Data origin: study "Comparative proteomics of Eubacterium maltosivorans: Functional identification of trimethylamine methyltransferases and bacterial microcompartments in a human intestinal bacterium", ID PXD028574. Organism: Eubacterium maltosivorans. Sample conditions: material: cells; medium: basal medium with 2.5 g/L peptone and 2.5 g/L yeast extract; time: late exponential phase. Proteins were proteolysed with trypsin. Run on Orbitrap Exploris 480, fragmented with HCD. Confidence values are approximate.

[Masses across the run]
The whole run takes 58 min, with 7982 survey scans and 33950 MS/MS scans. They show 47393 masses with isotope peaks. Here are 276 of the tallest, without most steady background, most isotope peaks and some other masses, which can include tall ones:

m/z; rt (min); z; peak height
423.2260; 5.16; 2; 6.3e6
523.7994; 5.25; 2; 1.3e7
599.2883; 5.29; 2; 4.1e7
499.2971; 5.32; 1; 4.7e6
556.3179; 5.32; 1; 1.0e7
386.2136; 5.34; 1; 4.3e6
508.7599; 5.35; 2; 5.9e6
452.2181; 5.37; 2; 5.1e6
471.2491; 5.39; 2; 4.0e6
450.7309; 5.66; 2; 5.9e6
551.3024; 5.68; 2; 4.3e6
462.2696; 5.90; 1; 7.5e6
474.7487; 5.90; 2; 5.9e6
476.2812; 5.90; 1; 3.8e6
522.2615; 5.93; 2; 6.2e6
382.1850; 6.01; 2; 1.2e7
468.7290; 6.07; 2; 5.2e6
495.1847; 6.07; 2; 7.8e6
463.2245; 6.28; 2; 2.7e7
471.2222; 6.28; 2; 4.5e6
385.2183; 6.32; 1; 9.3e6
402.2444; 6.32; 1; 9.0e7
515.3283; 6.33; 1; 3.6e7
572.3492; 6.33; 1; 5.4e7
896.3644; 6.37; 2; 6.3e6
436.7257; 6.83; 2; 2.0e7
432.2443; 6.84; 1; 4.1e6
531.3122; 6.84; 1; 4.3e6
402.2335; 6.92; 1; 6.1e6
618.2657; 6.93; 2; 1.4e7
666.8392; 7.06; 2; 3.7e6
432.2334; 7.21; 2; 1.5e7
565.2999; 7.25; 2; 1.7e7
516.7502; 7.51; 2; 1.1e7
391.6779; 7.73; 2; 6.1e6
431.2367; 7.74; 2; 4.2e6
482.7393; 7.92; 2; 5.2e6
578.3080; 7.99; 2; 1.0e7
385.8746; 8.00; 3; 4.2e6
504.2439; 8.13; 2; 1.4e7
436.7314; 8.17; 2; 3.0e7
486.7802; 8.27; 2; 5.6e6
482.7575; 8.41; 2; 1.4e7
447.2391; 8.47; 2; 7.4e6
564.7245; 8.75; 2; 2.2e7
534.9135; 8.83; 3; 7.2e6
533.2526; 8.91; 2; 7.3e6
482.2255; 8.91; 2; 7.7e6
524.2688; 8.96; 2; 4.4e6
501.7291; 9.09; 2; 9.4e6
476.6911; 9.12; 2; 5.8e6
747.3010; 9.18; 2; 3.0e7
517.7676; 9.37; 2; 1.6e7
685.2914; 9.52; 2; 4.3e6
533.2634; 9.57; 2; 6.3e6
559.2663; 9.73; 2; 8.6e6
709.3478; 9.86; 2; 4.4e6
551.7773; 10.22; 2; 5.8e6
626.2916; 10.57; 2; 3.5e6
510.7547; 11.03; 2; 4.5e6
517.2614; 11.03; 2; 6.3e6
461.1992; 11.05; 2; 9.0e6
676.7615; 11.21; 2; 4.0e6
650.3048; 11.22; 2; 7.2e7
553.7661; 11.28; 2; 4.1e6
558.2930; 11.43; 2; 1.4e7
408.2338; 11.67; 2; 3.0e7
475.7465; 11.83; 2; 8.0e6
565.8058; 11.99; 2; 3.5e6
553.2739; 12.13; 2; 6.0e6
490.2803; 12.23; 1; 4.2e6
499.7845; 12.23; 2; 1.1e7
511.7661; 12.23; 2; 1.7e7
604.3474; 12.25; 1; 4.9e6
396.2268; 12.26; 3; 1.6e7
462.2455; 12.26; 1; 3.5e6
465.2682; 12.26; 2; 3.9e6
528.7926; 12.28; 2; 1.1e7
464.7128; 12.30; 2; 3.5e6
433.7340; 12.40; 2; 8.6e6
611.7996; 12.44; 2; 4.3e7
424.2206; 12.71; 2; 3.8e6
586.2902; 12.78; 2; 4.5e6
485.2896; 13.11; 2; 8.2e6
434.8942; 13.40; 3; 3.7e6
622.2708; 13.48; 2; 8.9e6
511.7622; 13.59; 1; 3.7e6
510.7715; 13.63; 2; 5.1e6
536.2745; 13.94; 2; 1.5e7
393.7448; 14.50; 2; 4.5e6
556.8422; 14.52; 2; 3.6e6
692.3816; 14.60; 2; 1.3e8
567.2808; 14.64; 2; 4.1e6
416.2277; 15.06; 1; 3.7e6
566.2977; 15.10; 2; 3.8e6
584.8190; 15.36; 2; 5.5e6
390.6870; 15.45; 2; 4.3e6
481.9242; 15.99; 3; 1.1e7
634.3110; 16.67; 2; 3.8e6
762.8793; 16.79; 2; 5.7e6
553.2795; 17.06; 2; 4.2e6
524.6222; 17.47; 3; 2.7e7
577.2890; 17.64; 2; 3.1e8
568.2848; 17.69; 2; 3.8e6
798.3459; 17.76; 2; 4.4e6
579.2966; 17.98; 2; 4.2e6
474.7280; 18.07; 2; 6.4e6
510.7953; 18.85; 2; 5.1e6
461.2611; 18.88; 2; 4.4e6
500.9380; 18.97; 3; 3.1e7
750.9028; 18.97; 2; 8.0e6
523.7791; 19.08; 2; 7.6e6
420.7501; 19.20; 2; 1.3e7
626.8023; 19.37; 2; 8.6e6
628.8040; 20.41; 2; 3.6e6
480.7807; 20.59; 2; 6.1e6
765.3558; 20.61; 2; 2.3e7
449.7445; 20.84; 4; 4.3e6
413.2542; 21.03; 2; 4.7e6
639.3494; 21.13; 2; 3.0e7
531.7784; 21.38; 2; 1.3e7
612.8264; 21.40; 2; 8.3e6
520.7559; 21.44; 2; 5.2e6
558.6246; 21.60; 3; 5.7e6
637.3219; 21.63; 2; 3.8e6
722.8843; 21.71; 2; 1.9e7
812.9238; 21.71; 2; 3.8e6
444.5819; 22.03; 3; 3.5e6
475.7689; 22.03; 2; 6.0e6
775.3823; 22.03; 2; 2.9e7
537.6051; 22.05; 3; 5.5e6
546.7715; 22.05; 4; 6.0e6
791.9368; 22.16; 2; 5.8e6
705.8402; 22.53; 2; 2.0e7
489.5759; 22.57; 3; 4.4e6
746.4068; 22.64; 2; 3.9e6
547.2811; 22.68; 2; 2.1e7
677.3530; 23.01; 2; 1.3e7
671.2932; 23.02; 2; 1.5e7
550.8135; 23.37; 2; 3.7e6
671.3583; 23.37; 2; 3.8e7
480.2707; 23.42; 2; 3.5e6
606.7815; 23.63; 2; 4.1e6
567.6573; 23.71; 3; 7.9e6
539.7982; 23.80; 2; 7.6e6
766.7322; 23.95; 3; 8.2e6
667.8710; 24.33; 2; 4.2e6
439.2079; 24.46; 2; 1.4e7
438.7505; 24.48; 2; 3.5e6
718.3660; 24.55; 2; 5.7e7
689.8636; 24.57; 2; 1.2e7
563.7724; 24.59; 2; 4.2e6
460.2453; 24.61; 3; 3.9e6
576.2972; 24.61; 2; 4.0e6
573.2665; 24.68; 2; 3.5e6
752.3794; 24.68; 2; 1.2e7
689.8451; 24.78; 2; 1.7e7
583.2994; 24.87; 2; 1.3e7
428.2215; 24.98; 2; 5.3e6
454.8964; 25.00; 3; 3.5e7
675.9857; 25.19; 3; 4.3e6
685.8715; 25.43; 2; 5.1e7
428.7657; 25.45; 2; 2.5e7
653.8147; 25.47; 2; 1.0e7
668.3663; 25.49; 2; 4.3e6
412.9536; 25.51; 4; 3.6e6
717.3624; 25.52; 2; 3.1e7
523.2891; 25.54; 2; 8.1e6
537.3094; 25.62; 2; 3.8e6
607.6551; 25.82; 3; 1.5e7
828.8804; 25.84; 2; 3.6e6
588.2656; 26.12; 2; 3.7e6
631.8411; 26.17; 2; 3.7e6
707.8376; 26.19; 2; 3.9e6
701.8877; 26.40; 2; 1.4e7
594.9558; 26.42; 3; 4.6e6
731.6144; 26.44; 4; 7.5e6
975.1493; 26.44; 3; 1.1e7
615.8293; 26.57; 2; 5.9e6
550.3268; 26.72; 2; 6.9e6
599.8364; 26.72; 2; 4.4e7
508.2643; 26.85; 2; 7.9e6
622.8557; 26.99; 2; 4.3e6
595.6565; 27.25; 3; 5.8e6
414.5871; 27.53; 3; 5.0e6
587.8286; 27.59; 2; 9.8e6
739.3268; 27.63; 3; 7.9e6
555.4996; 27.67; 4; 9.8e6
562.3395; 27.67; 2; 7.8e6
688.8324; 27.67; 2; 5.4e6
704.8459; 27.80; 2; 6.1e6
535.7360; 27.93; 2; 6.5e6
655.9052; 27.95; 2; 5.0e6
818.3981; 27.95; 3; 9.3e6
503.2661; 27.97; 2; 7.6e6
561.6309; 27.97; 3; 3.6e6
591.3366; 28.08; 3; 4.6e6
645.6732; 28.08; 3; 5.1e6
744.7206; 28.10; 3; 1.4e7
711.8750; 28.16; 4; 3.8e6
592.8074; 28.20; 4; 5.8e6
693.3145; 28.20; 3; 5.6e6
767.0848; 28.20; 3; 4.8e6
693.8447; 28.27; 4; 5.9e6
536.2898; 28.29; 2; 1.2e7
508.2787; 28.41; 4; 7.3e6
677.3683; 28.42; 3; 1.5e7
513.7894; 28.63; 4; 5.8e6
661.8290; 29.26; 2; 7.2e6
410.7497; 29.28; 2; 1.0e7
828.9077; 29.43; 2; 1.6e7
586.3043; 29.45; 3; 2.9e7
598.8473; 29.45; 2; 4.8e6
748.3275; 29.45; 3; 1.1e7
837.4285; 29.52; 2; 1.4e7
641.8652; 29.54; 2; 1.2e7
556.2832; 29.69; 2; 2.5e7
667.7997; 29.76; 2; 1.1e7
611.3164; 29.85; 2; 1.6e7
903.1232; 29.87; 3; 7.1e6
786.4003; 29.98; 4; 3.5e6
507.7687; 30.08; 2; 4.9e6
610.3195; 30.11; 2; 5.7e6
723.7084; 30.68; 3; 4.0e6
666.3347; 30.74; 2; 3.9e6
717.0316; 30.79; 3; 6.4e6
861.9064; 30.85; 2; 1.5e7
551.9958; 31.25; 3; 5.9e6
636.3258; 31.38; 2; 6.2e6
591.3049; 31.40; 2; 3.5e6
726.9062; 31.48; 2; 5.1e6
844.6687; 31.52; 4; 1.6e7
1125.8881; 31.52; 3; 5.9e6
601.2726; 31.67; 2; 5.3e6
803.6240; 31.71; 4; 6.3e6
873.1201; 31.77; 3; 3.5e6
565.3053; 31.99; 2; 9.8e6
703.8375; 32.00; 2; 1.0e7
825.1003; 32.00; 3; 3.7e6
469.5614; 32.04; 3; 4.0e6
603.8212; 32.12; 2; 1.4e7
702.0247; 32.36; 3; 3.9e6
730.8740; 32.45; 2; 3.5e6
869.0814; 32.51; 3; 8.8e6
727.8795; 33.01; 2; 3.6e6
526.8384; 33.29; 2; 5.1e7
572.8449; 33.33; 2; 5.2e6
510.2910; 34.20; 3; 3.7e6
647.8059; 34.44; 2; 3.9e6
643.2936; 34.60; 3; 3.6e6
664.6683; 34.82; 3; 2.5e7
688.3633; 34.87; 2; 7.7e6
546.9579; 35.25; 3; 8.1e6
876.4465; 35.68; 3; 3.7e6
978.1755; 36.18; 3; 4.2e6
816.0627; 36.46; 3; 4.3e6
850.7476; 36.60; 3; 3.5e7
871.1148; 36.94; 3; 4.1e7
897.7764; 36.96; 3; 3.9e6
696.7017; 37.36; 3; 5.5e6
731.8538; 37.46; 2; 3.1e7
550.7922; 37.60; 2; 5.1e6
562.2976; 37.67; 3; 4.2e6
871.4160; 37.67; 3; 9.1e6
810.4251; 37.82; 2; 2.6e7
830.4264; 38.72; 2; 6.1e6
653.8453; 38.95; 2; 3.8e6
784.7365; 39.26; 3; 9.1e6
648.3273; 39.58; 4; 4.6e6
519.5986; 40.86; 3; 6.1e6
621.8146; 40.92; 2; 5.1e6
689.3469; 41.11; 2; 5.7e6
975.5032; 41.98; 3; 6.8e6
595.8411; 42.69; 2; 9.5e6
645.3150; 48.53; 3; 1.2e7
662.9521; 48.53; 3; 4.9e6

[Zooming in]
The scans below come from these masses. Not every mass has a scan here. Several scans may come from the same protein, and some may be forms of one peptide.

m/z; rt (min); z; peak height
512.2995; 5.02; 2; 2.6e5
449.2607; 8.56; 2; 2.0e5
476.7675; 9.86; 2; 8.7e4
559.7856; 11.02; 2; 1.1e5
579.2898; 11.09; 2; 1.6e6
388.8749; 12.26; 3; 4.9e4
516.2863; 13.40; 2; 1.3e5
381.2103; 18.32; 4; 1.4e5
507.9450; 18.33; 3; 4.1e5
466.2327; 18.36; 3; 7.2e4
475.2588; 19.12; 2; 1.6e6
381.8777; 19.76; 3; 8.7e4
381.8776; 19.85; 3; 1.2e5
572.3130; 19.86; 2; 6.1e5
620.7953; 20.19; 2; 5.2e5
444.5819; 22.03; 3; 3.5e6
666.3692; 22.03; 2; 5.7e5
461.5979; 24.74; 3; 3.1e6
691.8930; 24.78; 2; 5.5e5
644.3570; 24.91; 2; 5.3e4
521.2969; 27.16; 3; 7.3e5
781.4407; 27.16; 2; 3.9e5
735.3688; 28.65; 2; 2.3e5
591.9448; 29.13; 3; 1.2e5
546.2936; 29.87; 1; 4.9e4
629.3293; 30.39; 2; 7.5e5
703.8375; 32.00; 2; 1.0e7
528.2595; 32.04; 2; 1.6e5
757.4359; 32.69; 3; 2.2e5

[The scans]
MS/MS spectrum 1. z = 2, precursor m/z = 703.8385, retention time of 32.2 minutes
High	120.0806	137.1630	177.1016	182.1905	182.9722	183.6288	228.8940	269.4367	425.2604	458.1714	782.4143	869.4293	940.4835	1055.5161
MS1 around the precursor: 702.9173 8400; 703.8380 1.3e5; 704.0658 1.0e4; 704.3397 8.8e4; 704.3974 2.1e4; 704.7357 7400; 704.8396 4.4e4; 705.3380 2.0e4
Putative IDs:
1) GFFDASELDHLR (strong, 90%)
From: Transketolase (CPZ25_010845, A0A4P9C8J2)
Ions assigned:
m/z 425.2604: y3 +HLR
m/z 782.4143: y6 +ELD
m/z 940.4835: y8 +AS
m/z 1055.5161: y9 +D
m/z 177.1016: a2
m/z 120.0806: Imm-F

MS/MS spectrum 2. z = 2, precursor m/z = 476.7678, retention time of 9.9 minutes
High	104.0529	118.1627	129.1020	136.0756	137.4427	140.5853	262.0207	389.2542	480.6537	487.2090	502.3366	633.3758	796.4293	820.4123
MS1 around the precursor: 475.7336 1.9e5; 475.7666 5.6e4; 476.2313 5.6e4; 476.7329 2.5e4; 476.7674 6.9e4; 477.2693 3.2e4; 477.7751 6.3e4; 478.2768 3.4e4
Putative IDs:
1) GVYMINKK (very strong, 99%)
From: 4Fe-4S dicluster domain-containing protein (CPZ25_018335, A0A4P9CC56)
Ions assigned:
m/z 389.2542: y3 +NKK
m/z 502.3366: y4 +I
m/z 633.3758: y5 +M
m/z 796.4293: y6 +Y
m/z 129.1020: a2
m/z 104.0529: Imm-M
m/z 136.0756: Imm-Y

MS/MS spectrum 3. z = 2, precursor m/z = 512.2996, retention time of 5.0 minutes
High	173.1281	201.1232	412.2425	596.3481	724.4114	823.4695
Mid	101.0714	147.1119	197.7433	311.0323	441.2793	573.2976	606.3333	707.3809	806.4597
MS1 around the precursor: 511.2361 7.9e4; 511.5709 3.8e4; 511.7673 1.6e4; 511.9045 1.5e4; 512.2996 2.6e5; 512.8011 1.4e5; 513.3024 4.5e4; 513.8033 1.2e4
Putative IDs:
1) TVVQHQLAK (very strong, 99%)
From: V-type ATP synthase alpha chain (atpA, A0A4P9CF48)
Ions assigned:
m/z 147.1119: y1 +K
m/z 596.3481: y5
m/z 724.4114: y6 +Q
m/z 823.4695: y7 +V
m/z 412.2425: y7²⁺
m/z 201.1232: b2 +TV
m/z 806.4597: b7
m/z 441.2793: y4-H2O
m/z 707.3809: y6-NH3
m/z 173.1281: a2
m/z 101.0714: Imm-Q

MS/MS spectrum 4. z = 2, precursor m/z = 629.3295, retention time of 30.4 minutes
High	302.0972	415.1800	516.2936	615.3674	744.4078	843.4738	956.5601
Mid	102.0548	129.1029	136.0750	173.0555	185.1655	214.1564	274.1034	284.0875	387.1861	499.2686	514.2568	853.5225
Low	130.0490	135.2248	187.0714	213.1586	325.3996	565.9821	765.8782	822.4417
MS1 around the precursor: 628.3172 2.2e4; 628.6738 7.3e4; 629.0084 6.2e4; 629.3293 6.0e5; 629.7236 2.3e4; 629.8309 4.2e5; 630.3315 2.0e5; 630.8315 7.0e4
Putative IDs:
1) DGEIVEVPMLR (very strong, 99%)
From: V-type ATP synthase alpha chain (atpA, A0A4P9CF48)
Ions assigned:
m/z 516.2936: y4
m/z 615.3674: y5 +V
m/z 744.4078: y6 +E
m/z 843.4738: y7 +V
m/z 956.5601: y8 +I
m/z 173.0555: b2 +DG
m/z 302.0972: b3 +E
m/z 415.1800: b4 +I
m/z 514.2568: b5 +V
m/z 499.2686: y4-NH3
m/z 284.0875: b3-H2O
m/z 274.1034: a3
m/z 387.1861: a4
m/z 185.1655: IV-CO internal
m/z 187.0714: GE internal
m/z 213.1586: IV internal
m/z 102.0548: Imm-E

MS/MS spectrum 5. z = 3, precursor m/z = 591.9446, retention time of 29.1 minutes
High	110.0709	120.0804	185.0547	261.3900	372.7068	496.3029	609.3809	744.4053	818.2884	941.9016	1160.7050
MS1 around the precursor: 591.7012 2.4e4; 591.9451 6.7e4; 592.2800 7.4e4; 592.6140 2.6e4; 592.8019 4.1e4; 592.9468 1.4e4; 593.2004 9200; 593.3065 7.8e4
Putative IDs:
1) HFEASSFDEDIAHLR (weak, 60%)
From: Methylenetetrahydrofolate reductase (CPZ25_004245, A0A4P9C5J5), if the peptide is right
Ions assigned:
m/z 496.3029: y4
m/z 609.3809: y5 +I
m/z 110.0709: Imm-H
m/z 120.0804: Imm-F

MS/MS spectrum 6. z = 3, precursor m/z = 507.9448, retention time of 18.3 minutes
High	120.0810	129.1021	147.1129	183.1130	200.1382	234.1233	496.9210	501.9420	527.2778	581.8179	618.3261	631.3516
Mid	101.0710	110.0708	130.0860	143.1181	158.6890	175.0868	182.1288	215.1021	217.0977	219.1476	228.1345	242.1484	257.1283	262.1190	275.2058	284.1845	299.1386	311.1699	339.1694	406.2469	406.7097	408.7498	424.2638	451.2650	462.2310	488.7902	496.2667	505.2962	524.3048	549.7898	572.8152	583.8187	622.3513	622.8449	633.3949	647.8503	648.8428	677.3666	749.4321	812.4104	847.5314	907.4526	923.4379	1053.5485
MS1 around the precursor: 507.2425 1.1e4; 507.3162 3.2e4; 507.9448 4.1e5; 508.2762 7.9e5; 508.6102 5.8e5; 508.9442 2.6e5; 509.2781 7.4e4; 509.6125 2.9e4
Putative IDs:
1) QVGAILQGHPDMKK (very strong, 99%)
From: Transketolase (CPZ25_010845, A0A4P9C8J2)
Ions assigned:
m/z 147.1129: y1 +K
m/z 275.2058: y2 +K
m/z 406.2469: y3 +M
m/z 618.3261: y5 +PD
m/z 812.4104: y7 +GH
m/z 406.7097: y7²⁺
m/z 1053.5485: y9 +LQ
m/z 527.2778: y9²⁺
m/z 583.8187: y10²⁺ +I
m/z 647.8503: y12²⁺ +GA
m/z 228.1345: b2 +QV
m/z 129.1021: y1-H2O
m/z 130.0860: y1-NH3
m/z 923.4379: y8-NH3
m/z 339.1694: b4-NH3
m/z 451.2650: b5-H2O
m/z 749.4321: b8-H2O
m/z 549.7898: b11-H2O²⁺
m/z 101.0710: a1
m/z 200.1382: a2
m/z 501.9420: precursor-H2O³⁺
m/z 242.1484: GAI internal
m/z 110.0708: Imm-H

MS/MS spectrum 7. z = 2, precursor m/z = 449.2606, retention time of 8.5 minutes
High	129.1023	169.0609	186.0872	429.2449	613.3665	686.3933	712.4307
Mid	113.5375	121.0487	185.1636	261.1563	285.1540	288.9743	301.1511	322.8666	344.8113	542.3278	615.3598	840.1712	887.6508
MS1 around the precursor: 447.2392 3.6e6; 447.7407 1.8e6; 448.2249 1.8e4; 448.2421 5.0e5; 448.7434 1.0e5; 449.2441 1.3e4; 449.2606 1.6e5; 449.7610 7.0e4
Putative IDs:
1) GQVAIPANK (very strong, 99%)
From: Phosphomethylpyrimidine synthase (thiC, A0A4P9C6L4)
Ions assigned:
m/z 261.1563: y2 +NK
m/z 429.2449: y4 +PA
m/z 542.3278: y5 +I
m/z 613.3665: y6 +A
m/z 712.4307: y7 +V
m/z 186.0872: b2 +GQ
m/z 285.1540: b3 +V
m/z 129.1023: y1-H2O
m/z 169.0609: b2-NH3

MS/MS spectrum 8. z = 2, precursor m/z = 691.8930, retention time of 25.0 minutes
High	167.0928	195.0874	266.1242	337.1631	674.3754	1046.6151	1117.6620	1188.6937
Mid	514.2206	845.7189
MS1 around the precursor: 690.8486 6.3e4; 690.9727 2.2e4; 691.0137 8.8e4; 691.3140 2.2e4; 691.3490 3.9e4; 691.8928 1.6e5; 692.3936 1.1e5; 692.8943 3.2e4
Putative IDs:
1) GHAAPVLYATLAAK (weak, 60%)
From: Transketolase (CPZ25_010845, A0A4P9C8J2), if the peptide is right
Ions assigned:
m/z 1046.6151: y10
m/z 1117.6620: y11 +A
m/z 1188.6937: y12 +A
m/z 195.0874: b2 +GH
m/z 266.1242: b3 +A
m/z 337.1631: b4 +A
m/z 167.0928: a2

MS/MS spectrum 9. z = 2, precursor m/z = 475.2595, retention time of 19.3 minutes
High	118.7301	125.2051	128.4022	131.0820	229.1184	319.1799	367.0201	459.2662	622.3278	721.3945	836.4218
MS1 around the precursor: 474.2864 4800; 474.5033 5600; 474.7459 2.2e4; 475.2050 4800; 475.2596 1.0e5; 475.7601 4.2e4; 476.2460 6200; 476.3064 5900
Putative IDs:
1) IDVYGINR (very strong, 99%)
From: ATP-dependent 6-phosphofructokinase (pfkA, A0A4P9C8Y5)
Ions assigned:
m/z 459.2662: y4
m/z 622.3278: y5 +Y
m/z 721.3945: y6 +V
m/z 836.4218: y7 +D
m/z 229.1184: b2 +ID

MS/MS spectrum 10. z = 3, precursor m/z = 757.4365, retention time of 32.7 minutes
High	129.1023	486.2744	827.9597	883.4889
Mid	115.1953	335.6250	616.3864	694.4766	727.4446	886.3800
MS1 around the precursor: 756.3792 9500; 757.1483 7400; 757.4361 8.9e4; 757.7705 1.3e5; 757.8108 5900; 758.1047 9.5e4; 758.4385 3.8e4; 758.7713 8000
Putative IDs:
1) KFLVQPGQFAAVEKVDIVGPK (weak, 60%)
From: Phosphate propanoyltransferase (CPZ25_020025, A0A4P9CCT2), if the peptide is right
Ions assigned:
m/z 727.4446: y7
m/z 827.9597: y16²⁺
m/z 616.3864: b5
m/z 129.1023: y1-H2O
m/z 883.4889: y17-NH3²⁺

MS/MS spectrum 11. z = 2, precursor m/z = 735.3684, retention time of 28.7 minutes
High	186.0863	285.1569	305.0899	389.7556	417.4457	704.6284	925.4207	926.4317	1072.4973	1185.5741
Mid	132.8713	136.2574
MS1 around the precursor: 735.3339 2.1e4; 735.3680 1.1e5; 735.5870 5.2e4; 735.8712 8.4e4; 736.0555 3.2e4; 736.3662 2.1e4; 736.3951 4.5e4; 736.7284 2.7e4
Putative IDs:
1) NAVLFSAVEDNYK (strong, 90%)
From: Acetyl-CoA synthase subunit delta (CPZ25_018690, A0A4P9CEB2)
Ions assigned:
m/z 925.4207: y8
m/z 1072.4973: y9 +F
m/z 1185.5741: y10 +L
m/z 186.0863: b2 +NA
m/z 285.1569: b3 +V
m/z 926.4317: y8 M+1

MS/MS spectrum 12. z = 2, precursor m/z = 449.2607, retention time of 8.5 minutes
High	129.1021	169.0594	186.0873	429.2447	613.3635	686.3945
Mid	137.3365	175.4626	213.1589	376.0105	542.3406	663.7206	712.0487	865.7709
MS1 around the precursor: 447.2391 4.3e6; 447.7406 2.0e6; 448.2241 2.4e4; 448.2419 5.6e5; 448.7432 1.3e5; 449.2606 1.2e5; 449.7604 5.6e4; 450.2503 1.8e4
Same precursor as scan 7 and at about the same time. Shared peaks include that scan's b2, y4 and y6.
Putative IDs:
1) GQVAIPANK (strong, 90%)
From: Phosphomethylpyrimidine synthase (thiC, A0A4P9C6L4)
Ions assigned:
m/z 429.2447: y4
m/z 613.3635: y6 +AI
m/z 186.0873: b2 +GQ
m/z 129.1021: y1-H2O
m/z 169.0594: b2-NH3

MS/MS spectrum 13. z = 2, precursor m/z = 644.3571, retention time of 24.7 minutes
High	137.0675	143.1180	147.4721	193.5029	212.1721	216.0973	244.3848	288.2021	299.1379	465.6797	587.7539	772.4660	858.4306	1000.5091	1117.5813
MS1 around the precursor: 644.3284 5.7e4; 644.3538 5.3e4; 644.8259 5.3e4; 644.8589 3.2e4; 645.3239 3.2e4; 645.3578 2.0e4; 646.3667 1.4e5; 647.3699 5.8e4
Putative IDs:
1) AVCELAGIKDIR (strong, 90%)
From: Small ribosomal subunit protein uS5 (rpsE, A0A4P9CAI4)
Ions assigned:
m/z 288.2021: y2 +IR
m/z 772.4660: y7
m/z 1117.5813: y10 +CEL
m/z 1000.5091: b10
m/z 143.1180: a2

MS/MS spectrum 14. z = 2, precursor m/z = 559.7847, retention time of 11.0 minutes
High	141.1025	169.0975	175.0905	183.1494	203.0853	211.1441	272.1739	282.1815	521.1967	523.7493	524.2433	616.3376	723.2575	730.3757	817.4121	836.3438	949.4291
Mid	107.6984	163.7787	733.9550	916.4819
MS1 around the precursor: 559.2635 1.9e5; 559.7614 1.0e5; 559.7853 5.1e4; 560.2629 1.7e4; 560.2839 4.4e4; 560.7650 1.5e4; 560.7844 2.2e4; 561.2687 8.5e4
Putative IDs:
1) MAVSNGSSIPR (very strong, 99%)
From: Methylenetetrahydrofolate reductase (CPZ25_004245, A0A4P9C5J5)
Ions assigned:
m/z 272.1739: y2 +PR
m/z 616.3376: y6
m/z 730.3757: y7 +N
m/z 817.4121: y8 +S
m/z 916.4819: y9 +V
m/z 203.0853: b2 +MA
m/z 175.0905: a2

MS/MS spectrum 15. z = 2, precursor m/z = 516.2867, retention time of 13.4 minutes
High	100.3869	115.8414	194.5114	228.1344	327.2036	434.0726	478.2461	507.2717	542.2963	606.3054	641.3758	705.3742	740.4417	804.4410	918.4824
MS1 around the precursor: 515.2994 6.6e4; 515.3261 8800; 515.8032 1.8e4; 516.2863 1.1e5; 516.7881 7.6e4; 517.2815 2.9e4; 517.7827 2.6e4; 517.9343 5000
Putative IDs:
1) INVVQVM(ox)GR (very strong, 99%)
From: ATP-dependent 6-phosphofructokinase (pfkA, A0A4P9C8Y5)
Ions assigned:
m/z 478.2461: y4
m/z 606.3054: y5 +Q
m/z 705.3742: y6 +V
m/z 804.4410: y7 +V
m/z 918.4824: y8 +N
m/z 228.1344: b2 +IN
m/z 327.2036: b3 +V
m/z 641.3758: y6-CH4SO
m/z 740.4417: y7-CH4SO

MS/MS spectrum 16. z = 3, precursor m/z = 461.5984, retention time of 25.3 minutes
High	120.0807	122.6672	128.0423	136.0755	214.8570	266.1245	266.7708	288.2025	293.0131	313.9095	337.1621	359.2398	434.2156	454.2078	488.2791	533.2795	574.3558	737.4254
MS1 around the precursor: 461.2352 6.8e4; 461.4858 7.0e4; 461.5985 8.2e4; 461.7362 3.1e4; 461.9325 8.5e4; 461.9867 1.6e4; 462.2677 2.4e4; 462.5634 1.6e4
Putative IDs:
1) GHAAPVLYATLAAK (strong, 90%)
From: Transketolase (CPZ25_010845, A0A4P9C8J2)
Ions assigned:
m/z 574.3558: y6
m/z 737.4254: y7 +Y
m/z 266.1245: b3 +GHA
m/z 337.1621: b4 +A
m/z 434.2156: b5 +P
m/z 533.2795: b6 +V
m/z 136.0755: Imm-Y

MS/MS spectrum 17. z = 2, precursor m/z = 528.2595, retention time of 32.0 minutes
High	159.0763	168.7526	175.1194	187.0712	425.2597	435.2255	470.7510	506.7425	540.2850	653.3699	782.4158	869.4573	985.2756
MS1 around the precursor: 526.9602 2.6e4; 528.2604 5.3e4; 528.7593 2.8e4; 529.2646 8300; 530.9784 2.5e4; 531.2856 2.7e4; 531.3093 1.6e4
Putative IDs:
1) DASELDHLR (very strong, 99%)
From: Transketolase (CPZ25_010845, A0A4P9C8J2)
Ions assigned:
m/z 175.1194: y1 +R
m/z 425.2597: y3 +HL
m/z 540.2850: y4 +D
m/z 653.3699: y5 +L
m/z 782.4158: y6 +E
m/z 869.4573: y7 +S
m/z 435.2255: y7²⁺
m/z 470.7510: y8²⁺ +A
m/z 187.0712: b2 +DA
m/z 159.0763: a2

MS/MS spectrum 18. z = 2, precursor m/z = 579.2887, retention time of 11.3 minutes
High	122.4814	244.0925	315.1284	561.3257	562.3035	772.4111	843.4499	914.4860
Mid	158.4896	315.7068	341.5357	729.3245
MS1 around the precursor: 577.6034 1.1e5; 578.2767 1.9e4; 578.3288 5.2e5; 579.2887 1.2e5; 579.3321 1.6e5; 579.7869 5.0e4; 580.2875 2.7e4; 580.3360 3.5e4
Putative IDs:
1) NEAAPINC(pam)VR (very weak, 35%)
From: Lactate utilization protein (CPZ25_015360, A0A4P9CAM1), if the peptide is right
Ions assigned:
m/z 772.4111: y6
m/z 843.4499: y7 +A
m/z 914.4860: y8 +A
m/z 244.0925: b2 +NE
m/z 315.1284: b3 +A

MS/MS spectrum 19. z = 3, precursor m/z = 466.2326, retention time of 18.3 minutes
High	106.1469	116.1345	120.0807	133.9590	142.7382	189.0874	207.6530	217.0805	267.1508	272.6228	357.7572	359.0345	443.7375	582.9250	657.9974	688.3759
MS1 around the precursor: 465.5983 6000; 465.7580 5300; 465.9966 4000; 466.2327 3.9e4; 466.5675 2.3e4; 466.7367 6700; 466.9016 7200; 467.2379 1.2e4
Putative IDs:
1) SEFFPTEAGQKR (strong, 90%)
From: ATP-dependent 6-phosphofructokinase (pfkA, A0A4P9C8Y5)
Ions assigned:
m/z 688.3759: y6
m/z 443.7375: y8²⁺ +PT
m/z 217.0805: b2 +SE
m/z 189.0874: a2
m/z 120.0807: Imm-F

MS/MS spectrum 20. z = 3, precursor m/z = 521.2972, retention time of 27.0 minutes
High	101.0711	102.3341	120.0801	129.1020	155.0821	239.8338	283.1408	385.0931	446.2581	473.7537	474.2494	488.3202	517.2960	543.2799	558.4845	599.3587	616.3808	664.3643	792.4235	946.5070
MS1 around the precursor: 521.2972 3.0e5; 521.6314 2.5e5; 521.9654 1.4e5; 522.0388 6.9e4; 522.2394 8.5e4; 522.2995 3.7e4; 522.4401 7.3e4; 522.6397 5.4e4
Putative IDs:
1) KFLVQPGQFAAVEK (strong, 90%)
From: Phosphate propanoyltransferase (CPZ25_020025, A0A4P9CCT2)
Ions assigned:
m/z 446.2581: y4
m/z 517.2960: y5 +A
m/z 664.3643: y6 +F
m/z 792.4235: y7 +Q
m/z 946.5070: y9 +PG
m/z 473.7537: y9²⁺
m/z 488.3202: b4
m/z 616.3808: b5 +Q
m/z 129.1020: y1-H2O
m/z 599.3587: b5-NH3
m/z 155.0821: PG internal
m/z 283.1408: QPG internal
m/z 101.0711: Imm-Q
m/z 120.0801: Imm-F

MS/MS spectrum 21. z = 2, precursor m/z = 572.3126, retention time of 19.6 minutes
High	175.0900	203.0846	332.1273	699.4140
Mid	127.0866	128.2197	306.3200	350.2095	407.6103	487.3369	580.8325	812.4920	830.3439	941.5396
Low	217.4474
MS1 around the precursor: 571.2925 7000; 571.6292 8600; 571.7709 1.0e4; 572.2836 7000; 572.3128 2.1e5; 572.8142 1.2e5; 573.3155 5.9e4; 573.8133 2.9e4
Putative IDs:
1) AMEIPDAIRK (strong, 90%)
From: Small ribosomal subunit protein uS5 (rpsE, A0A4P9CAI4)
Ions assigned:
m/z 487.3369: y4
m/z 699.4140: y6 +PD
m/z 350.2095: y6²⁺
m/z 812.4920: y7 +I
m/z 941.5396: y8 +E
m/z 203.0846: b2 +AM
m/z 332.1273: b3 +E
m/z 175.0900: a2

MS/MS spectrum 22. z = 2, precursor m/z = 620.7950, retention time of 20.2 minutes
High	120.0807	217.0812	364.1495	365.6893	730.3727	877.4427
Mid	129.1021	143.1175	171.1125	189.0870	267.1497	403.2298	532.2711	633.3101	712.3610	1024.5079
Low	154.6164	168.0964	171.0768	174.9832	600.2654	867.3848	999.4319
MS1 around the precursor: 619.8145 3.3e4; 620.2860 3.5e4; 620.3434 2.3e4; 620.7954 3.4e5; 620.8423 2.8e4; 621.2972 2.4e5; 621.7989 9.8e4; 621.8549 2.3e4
Relative to scan 19, the neutral mass is about 156.10 Da lighter. Shared peaks include that scan's b2. Moved by the same mass, divided by the ion's charge: scan 19's y6 to 532.2711 (y5 here), y8²⁺ to 365.6893 (y7²⁺ here).
Putative IDs:
1) SEFFPTEAGQK (very strong, 99%)
From: ATP-dependent 6-phosphofructokinase (pfkA, A0A4P9C8Y5)
Ions assigned:
m/z 403.2298: y4
m/z 532.2711: y5 +E
m/z 730.3727: y7 +PT
m/z 365.6893: y7²⁺
m/z 877.4427: y8 +F
m/z 1024.5079: y9 +F
m/z 217.0812: b2 +SE
m/z 364.1495: b3 +F
m/z 129.1021: y1-H2O
m/z 712.3610: y7-H2O
m/z 189.0870: a2
m/z 120.0807: Imm-F

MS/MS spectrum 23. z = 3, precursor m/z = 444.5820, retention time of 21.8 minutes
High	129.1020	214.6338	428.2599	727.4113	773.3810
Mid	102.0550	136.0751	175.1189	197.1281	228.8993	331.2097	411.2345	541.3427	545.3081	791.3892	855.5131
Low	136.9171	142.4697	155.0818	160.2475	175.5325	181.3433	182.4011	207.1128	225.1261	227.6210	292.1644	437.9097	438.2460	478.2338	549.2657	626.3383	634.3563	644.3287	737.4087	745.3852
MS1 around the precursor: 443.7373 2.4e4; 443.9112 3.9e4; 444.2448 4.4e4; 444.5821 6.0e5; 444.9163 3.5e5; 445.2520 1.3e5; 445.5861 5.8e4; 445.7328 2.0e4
Putative IDs:
1) ELAYKGEIPGVR (very strong, 99%)
From: Small ribosomal subunit protein uS14 (rpsZ, A0A4V1GM17)
Ions assigned:
m/z 175.1189: y1 +R
m/z 331.2097: y3 +GV
m/z 428.2599: y4 +P
m/z 214.6338: y4²⁺
m/z 541.3427: y5 +I
m/z 727.4113: y7 +GE
m/z 855.5131: y8 +K
m/z 545.3081: y10²⁺ +AY
m/z 791.3892: b7
m/z 411.2345: y4-NH3
m/z 225.1261: b2-H2O
m/z 644.3287: b6-H2O
m/z 773.3810: b7-H2O
m/z 102.0550: a1
m/z 155.0818: PG internal
m/z 292.1644: YK internal
m/z 136.0751: Imm-Y

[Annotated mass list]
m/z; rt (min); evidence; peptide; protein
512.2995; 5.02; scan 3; TVVQHQLAK; atpA
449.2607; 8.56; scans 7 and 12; GQVAIPANK; thiC
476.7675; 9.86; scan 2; GVYMINKK; 4Fe-4S dicluster domain-containing protein (A0A4P9CC56)
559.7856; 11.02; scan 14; MAVSNGSSIPR; Methylenetetrahydrofolate reductase (A0A4P9C5J5)
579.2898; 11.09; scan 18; NEAAPINC(pam)VR (only a guess); Lactate utilization protein (A0A4P9CAM1), if the peptide is right
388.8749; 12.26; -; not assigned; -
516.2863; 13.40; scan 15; INVVQVM(ox)GR; pfkA
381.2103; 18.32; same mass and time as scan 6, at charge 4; QVGAILQGHPDMKK; Transketolase (A0A4P9C8J2)
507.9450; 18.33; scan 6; QVGAILQGHPDMKK; Transketolase (A0A4P9C8J2)
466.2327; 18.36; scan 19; SEFFPTEAGQKR; pfkA
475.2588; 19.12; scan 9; IDVYGINR; pfkA
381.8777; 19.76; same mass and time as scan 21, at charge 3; AMEIPDAIRK; rpsE
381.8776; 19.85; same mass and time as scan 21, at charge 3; AMEIPDAIRK; rpsE
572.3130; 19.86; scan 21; AMEIPDAIRK; rpsE
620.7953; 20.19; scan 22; SEFFPTEAGQK; pfkA
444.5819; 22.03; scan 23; ELAYKGEIPGVR; rpsZ
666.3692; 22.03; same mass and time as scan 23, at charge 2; ELAYKGEIPGVR; rpsZ
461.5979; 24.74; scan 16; GHAAPVLYATLAAK; Transketolase (A0A4P9C8J2)
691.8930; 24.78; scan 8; GHAAPVLYATLAAK (uncertain); Transketolase (A0A4P9C8J2), if the peptide is right
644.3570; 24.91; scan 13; AVCELAGIKDIR; rpsE
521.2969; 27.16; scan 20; KFLVQPGQFAAVEK; Phosphate propanoyltransferase (A0A4P9CCT2)
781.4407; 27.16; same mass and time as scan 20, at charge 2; KFLVQPGQFAAVEK; Phosphate propanoyltransferase (A0A4P9CCT2)
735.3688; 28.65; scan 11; NAVLFSAVEDNYK; Acetyl-CoA synthase subunit delta (A0A4P9CEB2)
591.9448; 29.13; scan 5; HFEASSFDEDIAHLR (uncertain); Methylenetetrahydrofolate reductase (A0A4P9C5J5), if the peptide is right
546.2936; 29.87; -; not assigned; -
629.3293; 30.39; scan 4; DGEIVEVPMLR; atpA
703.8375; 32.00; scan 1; GFFDASELDHLR; Transketolase (A0A4P9C8J2)
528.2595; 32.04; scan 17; DASELDHLR; Transketolase (A0A4P9C8J2)
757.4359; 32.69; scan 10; KFLVQPGQFAAVEKVDIVGPK (uncertain); Phosphate propanoyltransferase (A0A4P9CCT2), if the peptide is right

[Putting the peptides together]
- Scans 1, 6, 16 and 17: 4 peptides of Transketolase (CPZ25_010845, A0A4P9C8J2). These scans cover residues 65-104 of its 269 residues. Scan 8 may belong here too.
- Scans 3 and 4: 2 peptides of V-type ATP synthase alpha chain (atpA, A0A4P9CF48). These scans cover residues 180-190 and 240-248 of its 592 residues.
- Scans 9, 15, 19 and 22: 4 peptides of ATP-dependent 6-phosphofructokinase (pfkA, A0A4P9C8Y5). These scans cover residues 31-38, 72-83 and 162-170 of its 318 residues.
- Scans 13 and 21: 2 peptides of Small ribosomal subunit protein uS5 (rpsE, A0A4P9CAI4). These scans cover residues 55-64 and 115-126 of its 168 residues.